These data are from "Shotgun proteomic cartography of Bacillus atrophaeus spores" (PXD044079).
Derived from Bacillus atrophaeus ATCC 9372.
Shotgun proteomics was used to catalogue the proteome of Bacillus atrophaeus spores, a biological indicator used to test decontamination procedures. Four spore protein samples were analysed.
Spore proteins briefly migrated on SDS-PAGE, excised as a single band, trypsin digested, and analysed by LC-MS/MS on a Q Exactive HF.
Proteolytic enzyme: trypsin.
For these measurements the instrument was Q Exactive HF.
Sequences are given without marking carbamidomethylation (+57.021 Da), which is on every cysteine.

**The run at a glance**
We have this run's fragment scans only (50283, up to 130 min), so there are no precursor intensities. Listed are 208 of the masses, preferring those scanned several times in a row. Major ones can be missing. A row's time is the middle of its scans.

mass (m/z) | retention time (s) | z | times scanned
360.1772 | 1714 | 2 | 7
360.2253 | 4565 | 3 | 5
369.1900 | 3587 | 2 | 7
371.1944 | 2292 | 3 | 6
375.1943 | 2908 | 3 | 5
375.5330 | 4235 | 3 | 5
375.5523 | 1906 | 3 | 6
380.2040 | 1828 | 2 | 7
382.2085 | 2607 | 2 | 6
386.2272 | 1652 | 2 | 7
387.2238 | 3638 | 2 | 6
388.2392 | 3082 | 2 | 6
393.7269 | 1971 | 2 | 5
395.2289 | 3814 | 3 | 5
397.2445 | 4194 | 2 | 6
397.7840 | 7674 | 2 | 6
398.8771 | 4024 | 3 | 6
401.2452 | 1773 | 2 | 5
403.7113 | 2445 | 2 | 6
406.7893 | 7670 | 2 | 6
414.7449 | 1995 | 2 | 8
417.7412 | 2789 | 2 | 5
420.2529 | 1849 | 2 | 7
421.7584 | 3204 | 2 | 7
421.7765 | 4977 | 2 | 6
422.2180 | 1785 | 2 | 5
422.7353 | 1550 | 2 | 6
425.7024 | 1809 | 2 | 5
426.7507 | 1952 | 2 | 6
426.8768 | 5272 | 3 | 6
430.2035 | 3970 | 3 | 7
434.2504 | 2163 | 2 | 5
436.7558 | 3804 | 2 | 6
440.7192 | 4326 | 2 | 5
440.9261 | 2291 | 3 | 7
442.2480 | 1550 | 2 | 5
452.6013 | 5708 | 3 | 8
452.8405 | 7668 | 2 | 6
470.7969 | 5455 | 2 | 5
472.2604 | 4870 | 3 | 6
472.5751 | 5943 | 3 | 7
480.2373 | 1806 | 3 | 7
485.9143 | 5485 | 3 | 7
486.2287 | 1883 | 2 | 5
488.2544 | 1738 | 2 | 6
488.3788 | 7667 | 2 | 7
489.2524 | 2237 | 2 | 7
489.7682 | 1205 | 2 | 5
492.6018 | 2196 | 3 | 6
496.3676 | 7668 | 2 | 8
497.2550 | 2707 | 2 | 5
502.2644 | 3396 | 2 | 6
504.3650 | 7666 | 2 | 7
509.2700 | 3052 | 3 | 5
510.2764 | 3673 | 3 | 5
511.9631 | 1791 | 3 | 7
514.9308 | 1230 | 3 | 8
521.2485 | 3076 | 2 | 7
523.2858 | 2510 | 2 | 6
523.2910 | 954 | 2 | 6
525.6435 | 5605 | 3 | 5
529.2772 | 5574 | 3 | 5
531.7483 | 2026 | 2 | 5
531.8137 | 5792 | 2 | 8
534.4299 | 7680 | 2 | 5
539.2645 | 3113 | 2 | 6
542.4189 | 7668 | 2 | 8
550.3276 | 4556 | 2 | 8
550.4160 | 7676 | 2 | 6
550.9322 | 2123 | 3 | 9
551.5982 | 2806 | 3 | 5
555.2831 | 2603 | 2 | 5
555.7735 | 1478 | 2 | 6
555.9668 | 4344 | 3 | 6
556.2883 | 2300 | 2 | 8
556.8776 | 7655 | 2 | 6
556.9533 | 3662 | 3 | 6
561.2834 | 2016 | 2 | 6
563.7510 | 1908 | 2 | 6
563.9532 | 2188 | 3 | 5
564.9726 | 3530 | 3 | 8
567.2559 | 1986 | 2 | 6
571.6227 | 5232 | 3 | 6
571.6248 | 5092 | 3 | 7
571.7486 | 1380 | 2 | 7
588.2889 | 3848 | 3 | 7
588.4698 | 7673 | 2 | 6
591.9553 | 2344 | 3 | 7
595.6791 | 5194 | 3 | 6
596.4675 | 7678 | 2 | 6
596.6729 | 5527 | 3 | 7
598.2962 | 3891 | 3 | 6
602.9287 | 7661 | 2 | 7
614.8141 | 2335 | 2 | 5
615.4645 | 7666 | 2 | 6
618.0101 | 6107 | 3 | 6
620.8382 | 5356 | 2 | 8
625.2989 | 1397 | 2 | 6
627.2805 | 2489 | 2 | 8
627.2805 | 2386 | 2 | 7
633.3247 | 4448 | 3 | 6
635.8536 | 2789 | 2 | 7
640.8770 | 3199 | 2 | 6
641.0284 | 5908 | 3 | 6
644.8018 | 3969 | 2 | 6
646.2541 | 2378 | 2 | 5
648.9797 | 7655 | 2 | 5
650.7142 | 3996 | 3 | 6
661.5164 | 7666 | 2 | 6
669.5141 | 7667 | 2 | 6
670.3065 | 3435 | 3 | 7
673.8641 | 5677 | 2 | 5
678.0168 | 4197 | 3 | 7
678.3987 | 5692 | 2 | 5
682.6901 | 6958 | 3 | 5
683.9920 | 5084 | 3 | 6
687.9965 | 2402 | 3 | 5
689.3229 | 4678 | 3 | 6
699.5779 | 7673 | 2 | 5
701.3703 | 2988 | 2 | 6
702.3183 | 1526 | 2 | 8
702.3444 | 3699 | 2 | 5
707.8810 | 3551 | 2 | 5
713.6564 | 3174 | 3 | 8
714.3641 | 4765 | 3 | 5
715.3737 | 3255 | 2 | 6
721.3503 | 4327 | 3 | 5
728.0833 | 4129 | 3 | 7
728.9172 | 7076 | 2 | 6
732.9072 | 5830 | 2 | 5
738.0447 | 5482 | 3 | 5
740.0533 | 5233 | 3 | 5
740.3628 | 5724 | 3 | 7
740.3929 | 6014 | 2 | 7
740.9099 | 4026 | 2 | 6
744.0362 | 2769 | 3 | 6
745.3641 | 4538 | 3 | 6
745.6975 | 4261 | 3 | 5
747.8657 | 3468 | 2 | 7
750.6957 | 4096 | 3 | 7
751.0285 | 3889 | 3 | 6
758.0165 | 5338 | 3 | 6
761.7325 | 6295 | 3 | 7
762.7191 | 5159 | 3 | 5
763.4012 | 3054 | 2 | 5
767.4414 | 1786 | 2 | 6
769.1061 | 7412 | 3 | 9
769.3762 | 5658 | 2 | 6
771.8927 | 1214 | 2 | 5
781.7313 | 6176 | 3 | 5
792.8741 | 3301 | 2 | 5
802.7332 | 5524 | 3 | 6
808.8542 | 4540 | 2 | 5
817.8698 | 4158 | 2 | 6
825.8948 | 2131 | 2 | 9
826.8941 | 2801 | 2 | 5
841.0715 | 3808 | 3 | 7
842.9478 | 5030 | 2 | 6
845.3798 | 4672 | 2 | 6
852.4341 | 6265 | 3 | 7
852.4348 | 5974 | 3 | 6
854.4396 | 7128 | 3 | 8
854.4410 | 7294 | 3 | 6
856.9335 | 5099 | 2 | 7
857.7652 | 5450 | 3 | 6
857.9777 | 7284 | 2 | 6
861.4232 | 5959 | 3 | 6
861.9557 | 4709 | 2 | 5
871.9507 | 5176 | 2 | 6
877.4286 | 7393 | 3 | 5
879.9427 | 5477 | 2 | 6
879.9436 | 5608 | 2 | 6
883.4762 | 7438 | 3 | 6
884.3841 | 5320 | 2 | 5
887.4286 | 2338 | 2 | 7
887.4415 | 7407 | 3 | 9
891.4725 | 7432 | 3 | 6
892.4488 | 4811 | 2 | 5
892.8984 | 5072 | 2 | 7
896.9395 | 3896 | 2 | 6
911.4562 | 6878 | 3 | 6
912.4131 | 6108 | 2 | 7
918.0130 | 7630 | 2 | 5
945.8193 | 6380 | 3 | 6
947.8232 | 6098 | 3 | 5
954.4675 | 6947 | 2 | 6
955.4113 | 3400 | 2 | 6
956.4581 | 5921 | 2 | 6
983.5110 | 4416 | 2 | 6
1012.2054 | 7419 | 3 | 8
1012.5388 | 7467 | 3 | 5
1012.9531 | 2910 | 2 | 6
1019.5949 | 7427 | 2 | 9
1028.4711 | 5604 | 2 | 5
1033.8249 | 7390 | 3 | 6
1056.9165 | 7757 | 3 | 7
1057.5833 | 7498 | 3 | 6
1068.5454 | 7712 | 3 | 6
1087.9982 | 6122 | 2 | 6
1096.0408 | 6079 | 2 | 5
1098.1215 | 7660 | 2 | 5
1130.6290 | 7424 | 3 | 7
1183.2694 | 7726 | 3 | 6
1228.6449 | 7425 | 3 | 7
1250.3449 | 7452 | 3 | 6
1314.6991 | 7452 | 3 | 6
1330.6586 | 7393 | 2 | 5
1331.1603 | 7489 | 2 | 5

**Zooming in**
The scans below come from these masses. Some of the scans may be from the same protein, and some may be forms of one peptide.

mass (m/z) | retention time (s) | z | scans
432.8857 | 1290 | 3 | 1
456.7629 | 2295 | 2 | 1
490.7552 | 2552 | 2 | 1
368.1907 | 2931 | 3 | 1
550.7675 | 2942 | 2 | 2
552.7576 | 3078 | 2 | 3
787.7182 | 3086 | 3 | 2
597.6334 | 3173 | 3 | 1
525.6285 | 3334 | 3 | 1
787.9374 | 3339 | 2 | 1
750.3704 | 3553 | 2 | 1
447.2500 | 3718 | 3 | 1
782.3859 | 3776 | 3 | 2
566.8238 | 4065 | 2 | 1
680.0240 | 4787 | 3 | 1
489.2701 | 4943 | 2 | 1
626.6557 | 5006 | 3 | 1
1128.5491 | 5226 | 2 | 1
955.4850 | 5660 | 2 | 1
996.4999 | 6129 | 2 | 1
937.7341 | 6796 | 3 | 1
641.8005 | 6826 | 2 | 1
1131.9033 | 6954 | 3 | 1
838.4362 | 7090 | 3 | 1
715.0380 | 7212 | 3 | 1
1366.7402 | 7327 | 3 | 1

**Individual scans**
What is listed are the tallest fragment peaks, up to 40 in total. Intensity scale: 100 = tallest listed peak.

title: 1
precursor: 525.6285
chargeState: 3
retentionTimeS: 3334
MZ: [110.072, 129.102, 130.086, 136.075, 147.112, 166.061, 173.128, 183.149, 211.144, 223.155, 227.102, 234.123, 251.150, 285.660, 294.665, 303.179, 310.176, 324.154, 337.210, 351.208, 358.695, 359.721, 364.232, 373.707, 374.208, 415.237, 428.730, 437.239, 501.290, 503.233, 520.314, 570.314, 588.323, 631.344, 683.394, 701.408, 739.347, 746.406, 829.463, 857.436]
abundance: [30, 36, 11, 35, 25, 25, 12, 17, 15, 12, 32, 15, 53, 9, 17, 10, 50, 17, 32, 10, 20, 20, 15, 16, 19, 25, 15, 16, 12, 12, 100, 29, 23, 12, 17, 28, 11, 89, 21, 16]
Sequence: IHLHSLQPEPIYK (secure)
Protein: Sugar deacetylase (BATR1942_06155, A0ABN3Z9A5)
Assignments: y1+ at 147.112, y2+ at 310.176, y4+ at 520.314, y6+ at 746.406, y6++ at 373.707, b2+ at 251.150, b3+ at 364.232, b4+ at 501.290, b5+ at 588.323, b5++ at 294.665, b6+ at 701.408, b6++ at 351.208, b7+ at 829.463, b7++ at 415.237, y1-H2O+ at 129.102, y1-NH3+ at 130.086, y5-H2O+ at 631.344, y7-NH3+ at 857.436, y7-H2O++ at 428.730, b5-H2O+ at 570.314, b5-H2O++ at 285.660, b6-H2O+ at 683.394, a2+ at 223.155, internal PI-CO at 183.149, internal PI at 211.144, internal PE at 227.102, internal PEP at 324.154, internal PIY at 374.208, internal PEPI at 437.239, immonium H at 110.072, immonium Y at 136.075

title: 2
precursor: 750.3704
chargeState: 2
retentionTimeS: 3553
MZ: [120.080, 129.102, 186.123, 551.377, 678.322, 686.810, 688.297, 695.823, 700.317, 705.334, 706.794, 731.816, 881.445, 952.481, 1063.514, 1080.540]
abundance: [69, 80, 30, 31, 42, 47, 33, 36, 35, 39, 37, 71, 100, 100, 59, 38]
Sequence: GASGFQAGYYHLTK (uncertain)
Protein: Endolytic murein transglycosylase (mltG, A0ABM5LZ57), if the peptide is right
Assignments: y7+ at 881.445, y8+ at 952.481, y9+ at 1080.540, y1-H2O+ at 129.102, y9-NH3+ at 1063.514, immonium F at 120.080

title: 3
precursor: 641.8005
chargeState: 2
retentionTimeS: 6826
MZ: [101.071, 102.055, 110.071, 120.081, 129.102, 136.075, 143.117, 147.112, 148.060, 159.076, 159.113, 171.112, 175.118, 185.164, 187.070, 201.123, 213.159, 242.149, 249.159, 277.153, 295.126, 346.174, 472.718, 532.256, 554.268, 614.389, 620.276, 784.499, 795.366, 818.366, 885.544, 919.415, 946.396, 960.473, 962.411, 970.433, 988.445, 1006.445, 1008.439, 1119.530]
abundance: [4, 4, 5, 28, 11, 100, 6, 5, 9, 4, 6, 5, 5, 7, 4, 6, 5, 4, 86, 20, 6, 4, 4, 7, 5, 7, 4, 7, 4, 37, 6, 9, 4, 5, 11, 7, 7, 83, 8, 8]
Sequence: unknown

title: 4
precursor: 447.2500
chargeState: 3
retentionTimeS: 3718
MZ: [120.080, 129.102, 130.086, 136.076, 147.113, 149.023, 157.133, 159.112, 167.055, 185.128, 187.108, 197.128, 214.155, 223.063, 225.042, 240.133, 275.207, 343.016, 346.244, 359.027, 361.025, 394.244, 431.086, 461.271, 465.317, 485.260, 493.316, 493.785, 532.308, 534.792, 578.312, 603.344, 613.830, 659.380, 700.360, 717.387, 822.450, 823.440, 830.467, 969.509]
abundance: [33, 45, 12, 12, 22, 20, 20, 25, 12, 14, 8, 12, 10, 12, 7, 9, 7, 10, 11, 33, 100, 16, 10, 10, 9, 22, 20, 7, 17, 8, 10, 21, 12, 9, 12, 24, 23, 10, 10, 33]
Sequence: IASVFYNRLEK (secure)
Protein: Endolytic murein transglycosylase (mltG, A0ABM5LZ57)
Assignments: y1+ at 147.113, y5+ at 659.380, y6+ at 822.450, y7+ at 969.509, y7++ at 485.260, y8++ at 534.792, y9++ at 578.312, y10++ at 613.830, b2+ at 185.128, y1-H2O+ at 129.102, y1-NH3+ at 130.086, a2+ at 157.133, immonium F at 120.080, immonium Y at 136.076
Probably co-isolated: QLLGVINAADAKK [z=3] - y2+ at 275.207, y3+ at 346.244, y4+ at 461.271, y5+ at 532.308, y6+ at 603.344, y7+ at 717.387, y8+ at 830.467

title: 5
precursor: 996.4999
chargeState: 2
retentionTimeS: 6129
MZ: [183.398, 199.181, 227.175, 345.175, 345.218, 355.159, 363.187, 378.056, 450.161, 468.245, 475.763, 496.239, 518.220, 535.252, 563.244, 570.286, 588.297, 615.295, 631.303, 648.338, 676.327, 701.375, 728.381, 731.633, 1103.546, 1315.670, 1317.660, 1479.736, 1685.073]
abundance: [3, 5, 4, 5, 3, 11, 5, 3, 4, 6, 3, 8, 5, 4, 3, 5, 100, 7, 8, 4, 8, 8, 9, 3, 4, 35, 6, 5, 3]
Sequence: no peptide assigned

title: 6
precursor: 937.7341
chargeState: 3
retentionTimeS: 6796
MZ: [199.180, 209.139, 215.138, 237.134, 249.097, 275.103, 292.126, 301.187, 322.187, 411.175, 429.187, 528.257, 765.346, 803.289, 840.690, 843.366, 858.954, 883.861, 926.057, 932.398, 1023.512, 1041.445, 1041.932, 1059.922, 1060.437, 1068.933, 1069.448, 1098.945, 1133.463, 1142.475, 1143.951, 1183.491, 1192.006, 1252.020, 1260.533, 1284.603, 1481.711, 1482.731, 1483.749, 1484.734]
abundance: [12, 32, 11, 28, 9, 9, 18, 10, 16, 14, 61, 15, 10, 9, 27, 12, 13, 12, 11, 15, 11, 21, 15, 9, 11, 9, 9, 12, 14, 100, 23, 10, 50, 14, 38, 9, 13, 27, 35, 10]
Sequence: no confident match

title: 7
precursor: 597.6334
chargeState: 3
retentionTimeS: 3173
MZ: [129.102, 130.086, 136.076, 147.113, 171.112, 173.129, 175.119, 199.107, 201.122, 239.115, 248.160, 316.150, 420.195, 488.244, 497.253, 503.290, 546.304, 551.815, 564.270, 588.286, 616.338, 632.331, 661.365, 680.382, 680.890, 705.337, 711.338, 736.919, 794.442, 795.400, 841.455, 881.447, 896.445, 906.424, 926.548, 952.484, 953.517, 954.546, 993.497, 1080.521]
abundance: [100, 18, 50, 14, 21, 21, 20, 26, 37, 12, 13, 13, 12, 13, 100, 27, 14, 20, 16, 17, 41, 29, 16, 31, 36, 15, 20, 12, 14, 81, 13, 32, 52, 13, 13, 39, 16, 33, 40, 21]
Sequence: YKGASGFQAGYYHLTK (probable)
Protein: Endolytic murein transglycosylase (mltG, A0ABM5LZ57)
Assignments: y1+ at 147.113, y2+ at 248.160, y5+ at 661.365, y7+ at 881.447, y8+ at 952.484, b6+ at 564.270, b7+ at 711.338, y1-H2O+ at 129.102, y1-NH3+ at 130.086, immonium Y at 136.076

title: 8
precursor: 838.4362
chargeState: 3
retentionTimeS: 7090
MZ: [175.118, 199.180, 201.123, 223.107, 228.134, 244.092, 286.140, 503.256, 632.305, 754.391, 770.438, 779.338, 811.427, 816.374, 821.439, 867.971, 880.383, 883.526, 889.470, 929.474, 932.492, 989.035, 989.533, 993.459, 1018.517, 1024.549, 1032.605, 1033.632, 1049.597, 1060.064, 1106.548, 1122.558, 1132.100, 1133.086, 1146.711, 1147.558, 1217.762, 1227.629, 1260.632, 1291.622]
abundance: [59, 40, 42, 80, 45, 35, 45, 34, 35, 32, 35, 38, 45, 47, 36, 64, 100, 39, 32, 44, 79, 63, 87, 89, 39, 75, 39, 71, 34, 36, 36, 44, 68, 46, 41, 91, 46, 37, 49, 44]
Sequence: LSIHDALTMASLIEEEATAKVDR (probable)
Protein: Endolytic murein transglycosylase (mltG, A0ABM5LZ57)
Assignments: y1+ at 175.118, y8+ at 889.470, y9+ at 1018.517, y10+ at 1147.558, y11+ at 1260.632, b2+ at 201.123, b11-H2O+ at 1122.558

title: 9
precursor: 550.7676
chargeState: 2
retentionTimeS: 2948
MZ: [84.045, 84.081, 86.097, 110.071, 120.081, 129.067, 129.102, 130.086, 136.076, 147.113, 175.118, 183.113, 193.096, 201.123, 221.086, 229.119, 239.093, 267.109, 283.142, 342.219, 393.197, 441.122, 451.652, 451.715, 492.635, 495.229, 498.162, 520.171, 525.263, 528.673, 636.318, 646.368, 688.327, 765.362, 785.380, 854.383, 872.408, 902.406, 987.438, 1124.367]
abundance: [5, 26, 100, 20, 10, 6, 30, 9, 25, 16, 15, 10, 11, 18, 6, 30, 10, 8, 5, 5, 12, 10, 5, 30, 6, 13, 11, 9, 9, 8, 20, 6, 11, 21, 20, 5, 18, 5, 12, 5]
Sequence: IDSPYNTYK (secure)
Protein: Endolytic murein transglycosylase (mltG, A0ABM5LZ57)
Assignments: y1+ at 147.113, y4+ at 525.263, y5+ at 688.327, y6+ at 785.380, y6++ at 393.197, y7+ at 872.408, y8+ at 987.438, b2+ at 229.119, y1-H2O+ at 129.102, y1-NH3+ at 130.086, a2+ at 201.123, immonium K-NH3 at 84.081, immonium L/I at 86.097, immonium Y at 136.076

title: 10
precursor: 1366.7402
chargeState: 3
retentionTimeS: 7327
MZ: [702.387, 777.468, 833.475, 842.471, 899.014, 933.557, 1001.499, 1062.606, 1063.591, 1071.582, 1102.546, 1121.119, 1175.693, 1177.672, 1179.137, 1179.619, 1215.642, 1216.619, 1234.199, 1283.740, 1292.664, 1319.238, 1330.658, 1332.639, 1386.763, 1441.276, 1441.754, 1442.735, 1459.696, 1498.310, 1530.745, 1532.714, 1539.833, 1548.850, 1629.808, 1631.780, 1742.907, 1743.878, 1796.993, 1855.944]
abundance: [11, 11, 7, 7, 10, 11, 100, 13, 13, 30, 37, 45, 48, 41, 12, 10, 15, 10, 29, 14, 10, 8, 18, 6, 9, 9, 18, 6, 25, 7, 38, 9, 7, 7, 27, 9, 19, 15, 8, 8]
Sequence: unknown

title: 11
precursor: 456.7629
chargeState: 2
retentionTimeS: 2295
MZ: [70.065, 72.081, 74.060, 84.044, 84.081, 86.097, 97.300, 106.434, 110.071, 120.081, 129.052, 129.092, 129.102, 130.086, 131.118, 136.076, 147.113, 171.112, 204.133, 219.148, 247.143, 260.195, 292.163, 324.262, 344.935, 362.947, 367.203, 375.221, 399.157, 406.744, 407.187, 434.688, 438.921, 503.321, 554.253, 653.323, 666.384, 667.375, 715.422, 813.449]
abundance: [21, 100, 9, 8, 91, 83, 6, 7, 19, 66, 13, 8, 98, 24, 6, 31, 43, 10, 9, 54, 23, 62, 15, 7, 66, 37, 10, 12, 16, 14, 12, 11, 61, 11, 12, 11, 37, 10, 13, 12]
Sequence: VFYKDLK (secure)
Protein: Endolytic murein transglycosylase (mltG, A0ABM5LZ57)
Assignments: y1+ at 147.113, y2+ at 260.195, y3+ at 375.221, y4+ at 503.321, y5+ at 666.384, y6+ at 813.449, b2+ at 247.143, b5+ at 653.323, y1-H2O+ at 129.102, y1-NH3+ at 130.086, a2+ at 219.148, internal YK at 292.163, immonium V at 72.081, immonium K-NH3 at 84.081, immonium L/I at 86.097, immonium F at 120.081, immonium Y at 136.076

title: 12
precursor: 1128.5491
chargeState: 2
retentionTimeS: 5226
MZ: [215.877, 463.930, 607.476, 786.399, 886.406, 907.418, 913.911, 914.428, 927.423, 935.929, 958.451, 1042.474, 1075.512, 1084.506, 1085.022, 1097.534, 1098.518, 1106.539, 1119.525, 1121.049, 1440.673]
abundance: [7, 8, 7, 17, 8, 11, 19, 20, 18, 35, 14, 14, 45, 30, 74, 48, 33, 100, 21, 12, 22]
Sequence: unidentified

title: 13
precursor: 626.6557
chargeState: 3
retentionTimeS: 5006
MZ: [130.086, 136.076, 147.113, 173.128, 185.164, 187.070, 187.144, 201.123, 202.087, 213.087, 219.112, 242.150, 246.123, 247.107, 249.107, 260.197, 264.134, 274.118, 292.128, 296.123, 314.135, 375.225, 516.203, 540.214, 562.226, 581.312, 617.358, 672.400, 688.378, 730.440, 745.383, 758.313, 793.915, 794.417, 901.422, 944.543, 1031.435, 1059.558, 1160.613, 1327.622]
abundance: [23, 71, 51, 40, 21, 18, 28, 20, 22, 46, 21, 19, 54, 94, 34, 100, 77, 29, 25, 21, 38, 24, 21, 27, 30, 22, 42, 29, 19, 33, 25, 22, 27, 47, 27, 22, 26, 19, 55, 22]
Sequence: QYPDTITDDVLNKDIK (secure)
Protein: Endolytic murein transglycosylase (mltG, A0ABM5LZ57)
Assignments: y1+ at 147.113, y2+ at 260.197, y3+ at 375.225, y5+ at 617.358, y6+ at 730.440, y8+ at 944.543, y9+ at 1059.558, y10+ at 1160.613, y13++ at 745.383, y14++ at 793.915, b2+ at 292.128, y1-NH3+ at 130.086, b2-H2O+ at 274.118, b9-H2O+ at 1031.435, a2+ at 264.134, internal PD at 213.087, internal PDT-H2O at 296.123, internal PDT at 314.135, immonium Y at 136.076, y14++ iso1 at 794.417

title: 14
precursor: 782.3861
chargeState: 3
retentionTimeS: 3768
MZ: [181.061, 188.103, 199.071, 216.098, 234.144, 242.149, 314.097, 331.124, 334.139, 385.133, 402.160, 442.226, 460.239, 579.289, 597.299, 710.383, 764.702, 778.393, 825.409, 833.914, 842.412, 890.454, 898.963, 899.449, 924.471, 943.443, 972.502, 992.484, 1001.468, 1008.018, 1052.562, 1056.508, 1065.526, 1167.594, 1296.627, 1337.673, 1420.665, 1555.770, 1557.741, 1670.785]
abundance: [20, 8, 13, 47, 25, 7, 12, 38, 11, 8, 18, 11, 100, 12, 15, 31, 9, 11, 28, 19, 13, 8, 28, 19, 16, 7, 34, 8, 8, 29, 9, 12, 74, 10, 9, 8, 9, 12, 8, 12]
Sequence: SQDAFLQMKEDKVDIHPESK (secure)
Protein: Quinol oxidase subunit 1 (BATR1942_17000, A0ABN3ZGD9)
Assignments: y2+ at 234.144, y4+ at 460.239, y5+ at 597.299, y6+ at 710.383, y7+ at 825.409, y8+ at 924.471, y9+ at 1052.562, y10+ at 1167.594, y11+ at 1296.627, y13+ at 1555.770, y13++ at 778.393, y14++ at 842.412, y15++ at 898.963, y16++ at 972.502, y17++ at 1008.018, y18++ at 1065.526, b2+ at 216.098, b3+ at 331.124, b4+ at 402.160, b16++ at 943.443, b18++ at 1056.508, y4-H2O+ at 442.226, y5-H2O+ at 579.289, y14-NH3++ at 833.914, y15-NH3++ at 890.454, b2-NH3+ at 199.071, b3-NH3+ at 314.097, b4-NH3+ at 385.133, a2+ at 188.103, internal LQ at 242.149, internal DAF at 334.139

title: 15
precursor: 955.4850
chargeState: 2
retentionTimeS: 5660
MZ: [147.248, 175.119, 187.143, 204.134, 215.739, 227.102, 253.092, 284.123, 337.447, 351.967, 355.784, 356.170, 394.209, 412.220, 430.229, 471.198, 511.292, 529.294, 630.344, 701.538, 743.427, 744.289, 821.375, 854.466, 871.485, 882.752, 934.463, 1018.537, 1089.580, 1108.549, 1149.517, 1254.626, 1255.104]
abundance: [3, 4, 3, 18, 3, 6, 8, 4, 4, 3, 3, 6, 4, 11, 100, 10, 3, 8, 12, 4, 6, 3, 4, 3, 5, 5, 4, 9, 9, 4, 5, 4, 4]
Sequence: LTNGGTNYAFQITVPEGK (probable)
Protein: Endolytic murein transglycosylase (mltG, A0ABM5LZ57)
Assignments: y2+ at 204.134, y4+ at 430.229, y5+ at 529.294, y6+ at 630.344, y7+ at 743.427, y8+ at 871.485, y10+ at 1089.580, b8+ at 821.375, y4-H2O+ at 412.220, y5-H2O+ at 511.292, y8-NH3+ at 854.466, b11-H2O+ at 1149.517, a2+ at 187.143, internal PE at 227.102, internal PEG at 284.123

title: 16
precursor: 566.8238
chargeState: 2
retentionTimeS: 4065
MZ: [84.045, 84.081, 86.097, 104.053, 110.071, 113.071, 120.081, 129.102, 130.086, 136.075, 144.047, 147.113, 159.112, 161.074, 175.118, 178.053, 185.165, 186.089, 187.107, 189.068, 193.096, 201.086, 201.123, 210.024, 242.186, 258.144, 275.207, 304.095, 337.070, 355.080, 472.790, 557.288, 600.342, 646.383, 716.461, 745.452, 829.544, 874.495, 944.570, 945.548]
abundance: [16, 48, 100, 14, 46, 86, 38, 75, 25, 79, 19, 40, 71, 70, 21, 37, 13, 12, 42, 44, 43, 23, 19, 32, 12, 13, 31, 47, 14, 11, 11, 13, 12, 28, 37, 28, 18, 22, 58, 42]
Sequence: GMDLNTIIKK (secure)
Protein: Endolytic murein transglycosylase (mltG, A0ABM5LZ57)
Assignments: y1+ at 147.113, y2+ at 275.207, y6+ at 716.461, y7+ at 829.544, y8+ at 944.570, y8++ at 472.790, b2+ at 189.068, b3+ at 304.095, y1-H2O+ at 129.102, y1-NH3+ at 130.086, a2+ at 161.074, immonium K-NH3 at 84.081, immonium L/I at 86.097, immonium M at 104.053

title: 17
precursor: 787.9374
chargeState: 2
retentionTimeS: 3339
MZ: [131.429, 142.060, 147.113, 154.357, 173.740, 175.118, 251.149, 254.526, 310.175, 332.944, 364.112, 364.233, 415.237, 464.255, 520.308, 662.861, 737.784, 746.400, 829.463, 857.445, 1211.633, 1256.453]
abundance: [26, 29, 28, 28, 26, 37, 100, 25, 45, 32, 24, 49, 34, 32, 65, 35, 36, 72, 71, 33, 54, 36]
Same neutral mass as scan 1, at another charge and at about the same time. Recurring here: that scan's b2+, b3+, b7+, b7++, y1+, y2+, y4+ and y6+.
Sequence: IHLHSLQPEPIYK (secure)
Protein: Sugar deacetylase (BATR1942_06155, A0ABN3Z9A5)
Assignments: y1+ at 147.113, y2+ at 310.175, y4+ at 520.308, y6+ at 746.400, y10+ at 1211.633, y11++ at 662.861, b2+ at 251.149, b3+ at 364.233, b7+ at 829.463, b7++ at 415.237, y7-NH3+ at 857.445

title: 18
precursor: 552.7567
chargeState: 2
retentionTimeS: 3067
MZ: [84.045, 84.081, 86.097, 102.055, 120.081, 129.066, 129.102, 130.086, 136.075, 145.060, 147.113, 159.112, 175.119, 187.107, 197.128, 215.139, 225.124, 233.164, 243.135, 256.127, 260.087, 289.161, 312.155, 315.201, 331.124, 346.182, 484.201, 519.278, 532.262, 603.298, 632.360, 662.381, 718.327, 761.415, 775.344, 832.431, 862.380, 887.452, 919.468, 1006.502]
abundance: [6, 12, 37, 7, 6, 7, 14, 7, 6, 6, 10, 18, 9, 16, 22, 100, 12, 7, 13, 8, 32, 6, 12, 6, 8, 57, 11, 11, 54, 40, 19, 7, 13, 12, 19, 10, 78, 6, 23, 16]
Sequence: EISGDAWGGGR (secure)
Protein: Quinol oxidase subunit 1 (BATR1942_17000, A0ABN3ZGD9)
Assignments: y1+ at 175.119, y3+ at 289.161, y4+ at 346.182, y5+ at 532.262, y6+ at 603.298, y7+ at 718.327, y8+ at 775.344, y9+ at 862.380, b2+ at 243.135, b2-H2O+ at 225.124, b3-H2O+ at 312.155, b5-H2O+ at 484.201, a1+ at 102.055, a2+ at 215.139, internal SG at 145.060, internal SGD at 260.087, internal SGDA at 331.124, immonium E-H2O at 84.045, immonium L/I at 86.097
Probably co-isolated: VSSAELSDAVK [z=2] - y1+ at 147.113, b2+ at 187.107, y5+ at 519.278, y6+ at 632.360, y9+ at 919.468, y10+ at 1006.502

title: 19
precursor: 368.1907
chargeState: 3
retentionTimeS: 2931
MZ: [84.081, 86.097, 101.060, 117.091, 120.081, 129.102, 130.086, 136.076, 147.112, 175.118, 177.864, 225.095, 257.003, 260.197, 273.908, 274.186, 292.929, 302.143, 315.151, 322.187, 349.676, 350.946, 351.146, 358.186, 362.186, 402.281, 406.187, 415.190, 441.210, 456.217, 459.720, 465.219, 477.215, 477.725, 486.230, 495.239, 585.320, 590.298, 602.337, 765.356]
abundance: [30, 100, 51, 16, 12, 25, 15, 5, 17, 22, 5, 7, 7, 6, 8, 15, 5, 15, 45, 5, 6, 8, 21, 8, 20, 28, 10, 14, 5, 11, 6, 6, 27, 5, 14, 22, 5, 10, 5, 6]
Sequence: LASYLDKVR with a calcium ion in place of two protons (+37.947 Da) (unlocalised) (probable)
Protein: Keratin, type I cytoskeletal 10 (KRT10, P13645, Homo sapiens) (or a close relative), a common contaminant
Assignments: y1+ at 175.118, y2+ at 274.186, y3+ at 402.281, y7++ at 459.720, y8++ at 495.239, b7++ at 415.190, y8-H2O++ at 486.230, b7-H2O++ at 406.187, precursor-H2O+++ at 362.186, immonium K-NH3 at 84.081, immonium L/I at 86.097, immonium Y at 136.076

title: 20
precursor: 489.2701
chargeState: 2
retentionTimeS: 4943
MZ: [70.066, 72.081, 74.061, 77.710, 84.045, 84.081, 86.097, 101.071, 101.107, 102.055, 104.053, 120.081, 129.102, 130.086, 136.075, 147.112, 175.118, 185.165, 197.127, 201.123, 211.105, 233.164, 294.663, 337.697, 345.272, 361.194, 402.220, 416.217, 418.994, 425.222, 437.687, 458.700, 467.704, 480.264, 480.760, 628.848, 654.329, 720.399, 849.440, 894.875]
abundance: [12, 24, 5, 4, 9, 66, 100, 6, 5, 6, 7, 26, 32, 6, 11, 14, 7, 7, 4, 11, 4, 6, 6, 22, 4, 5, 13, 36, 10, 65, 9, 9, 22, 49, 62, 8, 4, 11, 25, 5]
Sequence: no confident match

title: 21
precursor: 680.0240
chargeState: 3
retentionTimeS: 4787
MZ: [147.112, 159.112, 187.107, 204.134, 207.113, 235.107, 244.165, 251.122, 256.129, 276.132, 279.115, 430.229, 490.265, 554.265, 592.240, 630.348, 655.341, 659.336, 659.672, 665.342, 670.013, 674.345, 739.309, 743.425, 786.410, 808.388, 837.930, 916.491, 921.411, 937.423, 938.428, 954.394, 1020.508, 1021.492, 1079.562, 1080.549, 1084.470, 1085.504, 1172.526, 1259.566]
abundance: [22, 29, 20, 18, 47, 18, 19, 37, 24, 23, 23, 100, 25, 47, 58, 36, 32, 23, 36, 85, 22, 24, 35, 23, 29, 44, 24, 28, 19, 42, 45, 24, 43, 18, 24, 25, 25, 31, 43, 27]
Compared with scan 15, this peptide measures about 128.09 Da heavier. Shared peaks include that scan's y2+, y4+, y6+ and y7+.
Sequence: KLTNGGTNYAFQITVPEGK (probable)
Protein: Endolytic murein transglycosylase (mltG, A0ABM5LZ57)
Assignments: y1+ at 147.112, y2+ at 204.134, y4+ at 430.229, y6+ at 630.348, y7+ at 743.425, b8+ at 786.410, b10+ at 1020.508, y2-NH3+ at 187.107, b7-NH3+ at 655.341, precursor-NH3+++ at 674.345, internal FQIT at 490.265

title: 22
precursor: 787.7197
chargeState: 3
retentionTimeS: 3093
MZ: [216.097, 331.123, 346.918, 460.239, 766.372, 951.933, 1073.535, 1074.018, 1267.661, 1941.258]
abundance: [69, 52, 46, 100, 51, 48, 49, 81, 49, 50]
Compared with scan 14, this peptide measures about 16.00 Da heavier. Shared peaks include scan 14's b2+, b3+ and y4+. Moved by the same mass, divided by the ion's charge: scan 14's y18++ to 1073.535.
Sequence: SQDAFLQM[Oxidation]KEDKVDIHPESK (uncertain)
Protein: Quinol oxidase subunit 1 (BATR1942_17000, A0ABN3ZGD9), if the peptide is right
Assignments: y4+ at 460.239, y18++ at 1073.535, b2+ at 216.097, b3+ at 331.123

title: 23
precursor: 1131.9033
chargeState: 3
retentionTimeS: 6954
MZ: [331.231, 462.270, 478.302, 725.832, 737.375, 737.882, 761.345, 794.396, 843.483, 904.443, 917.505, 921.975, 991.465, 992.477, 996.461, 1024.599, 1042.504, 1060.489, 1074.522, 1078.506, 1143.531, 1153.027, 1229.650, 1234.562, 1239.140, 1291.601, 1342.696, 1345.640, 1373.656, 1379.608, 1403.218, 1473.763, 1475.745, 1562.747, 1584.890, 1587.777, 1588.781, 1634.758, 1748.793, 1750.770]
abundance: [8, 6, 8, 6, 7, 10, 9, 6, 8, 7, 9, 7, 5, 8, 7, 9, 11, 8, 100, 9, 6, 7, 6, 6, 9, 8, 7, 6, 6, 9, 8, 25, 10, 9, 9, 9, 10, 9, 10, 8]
Sequence: GLPPGPIANAGESSWDAALNPDKTDYLYFLAK picked at isotope +2 (uncertain)
Protein: Endolytic murein transglycosylase (mltG, A0ABM5LZ57), if the peptide is right
Assignments: y3+ at 331.231, y4+ at 478.302, y7+ at 917.505, y12+ at 1473.763, y12++ at 737.375, y13+ at 1587.777, y13++ at 794.396, y16++ at 921.975, y29++ at 1562.747, y30+++ at 1074.522, internal PPGPI at 462.270, y12++ iso1 at 737.882, y13+ iso1 at 1588.781

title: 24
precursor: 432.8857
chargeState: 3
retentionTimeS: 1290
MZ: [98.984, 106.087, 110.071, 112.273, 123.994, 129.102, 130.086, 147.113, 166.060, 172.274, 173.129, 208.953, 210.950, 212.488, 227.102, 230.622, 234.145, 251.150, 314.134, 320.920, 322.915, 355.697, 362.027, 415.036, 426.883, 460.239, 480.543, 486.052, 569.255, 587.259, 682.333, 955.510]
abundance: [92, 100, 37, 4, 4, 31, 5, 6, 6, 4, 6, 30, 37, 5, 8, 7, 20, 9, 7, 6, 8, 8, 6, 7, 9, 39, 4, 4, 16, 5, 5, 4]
Sequence: EDKVDIHPESK (probable)
Protein: Quinol oxidase subunit 1 (BATR1942_17000, A0ABN3ZGD9)
Assignments: y1+ at 147.113, y2+ at 234.145, y4+ at 460.239, y4++ at 230.622, y6++ at 355.697, b5+ at 587.259, y1-H2O+ at 129.102, y1-NH3+ at 130.086, b5-H2O+ at 569.255, b6-H2O+ at 682.333, precursor-H2O+++ at 426.883, internal PES at 314.134, immonium H at 110.071

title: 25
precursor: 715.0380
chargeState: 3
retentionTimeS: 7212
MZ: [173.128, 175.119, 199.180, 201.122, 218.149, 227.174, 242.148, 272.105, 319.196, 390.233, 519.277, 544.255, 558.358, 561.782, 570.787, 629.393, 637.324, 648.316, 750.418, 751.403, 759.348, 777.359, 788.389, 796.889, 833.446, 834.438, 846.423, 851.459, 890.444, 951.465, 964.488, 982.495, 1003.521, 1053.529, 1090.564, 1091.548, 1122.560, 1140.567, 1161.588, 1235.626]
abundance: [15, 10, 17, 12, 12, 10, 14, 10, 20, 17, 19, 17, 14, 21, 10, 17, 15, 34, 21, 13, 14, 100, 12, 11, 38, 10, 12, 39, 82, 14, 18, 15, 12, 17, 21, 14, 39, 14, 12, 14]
Against scan 8, this peptide measures about 370.19 Da lighter. Recurring here: scan 8's b2+. Moved by the same mass: scan 8's y8+ to 519.277 (y5+ here), y9+ to 648.316 (y6+ here), y10+ to 777.359 (y7+ here), y11+ to 890.444 (y8+ here).
Sequence: LSIHDALTMASLIEEEATAK (secure)
Protein: Endolytic murein transglycosylase (mltG, A0ABM5LZ57)
Assignments: y2+ at 218.149, y3+ at 319.196, y4+ at 390.233, y5+ at 519.277, y6+ at 648.316, y7+ at 777.359, y8+ at 890.444, y9+ at 1003.521, y10+ at 1090.564, y11+ at 1161.588, b2+ at 201.122, b6+ at 637.324, b7+ at 750.418, b8+ at 851.459, b9+ at 982.495, b10+ at 1053.529, b11+ at 1140.567, b11++ at 570.787, y7-H2O+ at 759.348, b8-H2O+ at 833.446, b9-H2O+ at 964.488, b11-H2O+ at 1122.560, b11-H2O++ at 561.782, b12-H2O+ at 1235.626, a2+ at 173.128, internal LI-CO at 199.180, internal LI at 227.174

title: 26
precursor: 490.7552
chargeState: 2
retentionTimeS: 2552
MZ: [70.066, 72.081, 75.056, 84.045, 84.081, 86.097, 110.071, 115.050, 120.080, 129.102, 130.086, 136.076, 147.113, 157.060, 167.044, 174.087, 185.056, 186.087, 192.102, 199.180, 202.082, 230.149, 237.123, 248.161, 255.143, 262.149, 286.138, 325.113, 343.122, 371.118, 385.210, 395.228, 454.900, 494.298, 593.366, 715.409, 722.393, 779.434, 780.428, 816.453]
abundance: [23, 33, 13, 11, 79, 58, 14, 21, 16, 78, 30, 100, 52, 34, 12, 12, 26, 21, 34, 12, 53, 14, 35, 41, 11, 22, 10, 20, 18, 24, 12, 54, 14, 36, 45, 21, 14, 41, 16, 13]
Sequence: SNGEVVFTK (secure)
Protein: Endolytic murein transglycosylase (mltG, A0ABM5LZ57)
Assignments: y1+ at 147.113, y2+ at 248.161, y3+ at 395.228, y4+ at 494.298, y5+ at 593.366, y7+ at 779.434, b2+ at 202.082, y1-H2O+ at 129.102, y1-NH3+ at 130.086, y2-H2O+ at 230.149, b2-NH3+ at 185.056, b4-NH3+ at 371.118, a2+ at 174.087, internal GEV at 286.138, internal GEVV at 385.210, immonium V at 72.081, immonium E-H2O at 84.045, immonium K-NH3 at 84.081, immonium F at 120.080

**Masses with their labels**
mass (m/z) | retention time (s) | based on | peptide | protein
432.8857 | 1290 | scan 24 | EDKVDIHPESK | Quinol oxidase subunit 1 (A0ABN3ZGD9)
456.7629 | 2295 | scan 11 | VFYKDLK | mltG
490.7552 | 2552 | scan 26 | SNGEVVFTK | mltG
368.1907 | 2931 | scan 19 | LASYLDKVR with a calcium ion in place of two protons (+37.947 Da); the site is not settled | KRT10 of Homo sapiens (or a close relative), a contaminant
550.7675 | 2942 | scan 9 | IDSPYNTYK | mltG
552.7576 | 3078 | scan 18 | EISGDAWGGGR | Quinol oxidase subunit 1 (A0ABN3ZGD9)
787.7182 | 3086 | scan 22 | SQDAFLQM[Oxidation]KEDKVDIHPESK (uncertain) | Quinol oxidase subunit 1 (A0ABN3ZGD9), if the peptide is right
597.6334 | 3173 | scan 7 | YKGASGFQAGYYHLTK | mltG
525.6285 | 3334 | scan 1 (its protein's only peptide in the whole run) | IHLHSLQPEPIYK | Sugar deacetylase (A0ABN3Z9A5) (rests on one peptide)
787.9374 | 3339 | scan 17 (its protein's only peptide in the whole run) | IHLHSLQPEPIYK | Sugar deacetylase (A0ABN3Z9A5) (rests on one peptide)
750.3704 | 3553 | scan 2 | GASGFQAGYYHLTK (uncertain) | mltG, if the peptide is right
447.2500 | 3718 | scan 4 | IASVFYNRLEK | mltG
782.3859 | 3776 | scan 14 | SQDAFLQMKEDKVDIHPESK | Quinol oxidase subunit 1 (A0ABN3ZGD9)
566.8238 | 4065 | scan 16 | GMDLNTIIKK | mltG
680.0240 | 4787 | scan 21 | KLTNGGTNYAFQITVPEGK | mltG
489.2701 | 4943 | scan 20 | unassigned | -
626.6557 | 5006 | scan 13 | QYPDTITDDVLNKDIK | mltG
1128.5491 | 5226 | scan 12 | unassigned | -
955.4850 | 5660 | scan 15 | LTNGGTNYAFQITVPEGK | mltG
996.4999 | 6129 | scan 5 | unassigned | -
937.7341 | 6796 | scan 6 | unassigned | -
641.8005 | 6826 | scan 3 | unassigned | -
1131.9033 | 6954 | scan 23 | GLPPGPIANAGESSWDAALNPDKTDYLYFLAK picked at isotope +2 (uncertain) | mltG, if the peptide is right
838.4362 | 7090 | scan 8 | LSIHDALTMASLIEEEATAKVDR | mltG
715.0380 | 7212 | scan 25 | LSIHDALTMASLIEEEATAK | mltG
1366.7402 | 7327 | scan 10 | unassigned | -

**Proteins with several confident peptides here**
- Scans 4, 7, 8, 9, 11, 13, 15, 16, 21, 25 and 26: 11 peptides of Endolytic murein transglycosylase (mltG, A0ABM5LZ57). These scans cover residues 92-135, 171-186, 234-256, 259-269, 290-305 and 340-348 of its 367 residues. Scans 2 and 23 may belong here too.
- Scans 14, 18 and 24: 3 peptides of Quinol oxidase subunit 1 (BATR1942_17000, A0ABN3ZGD9). These scans cover residues 523-533 and 557-576 of its 649 residues. Scan 22 may belong here too.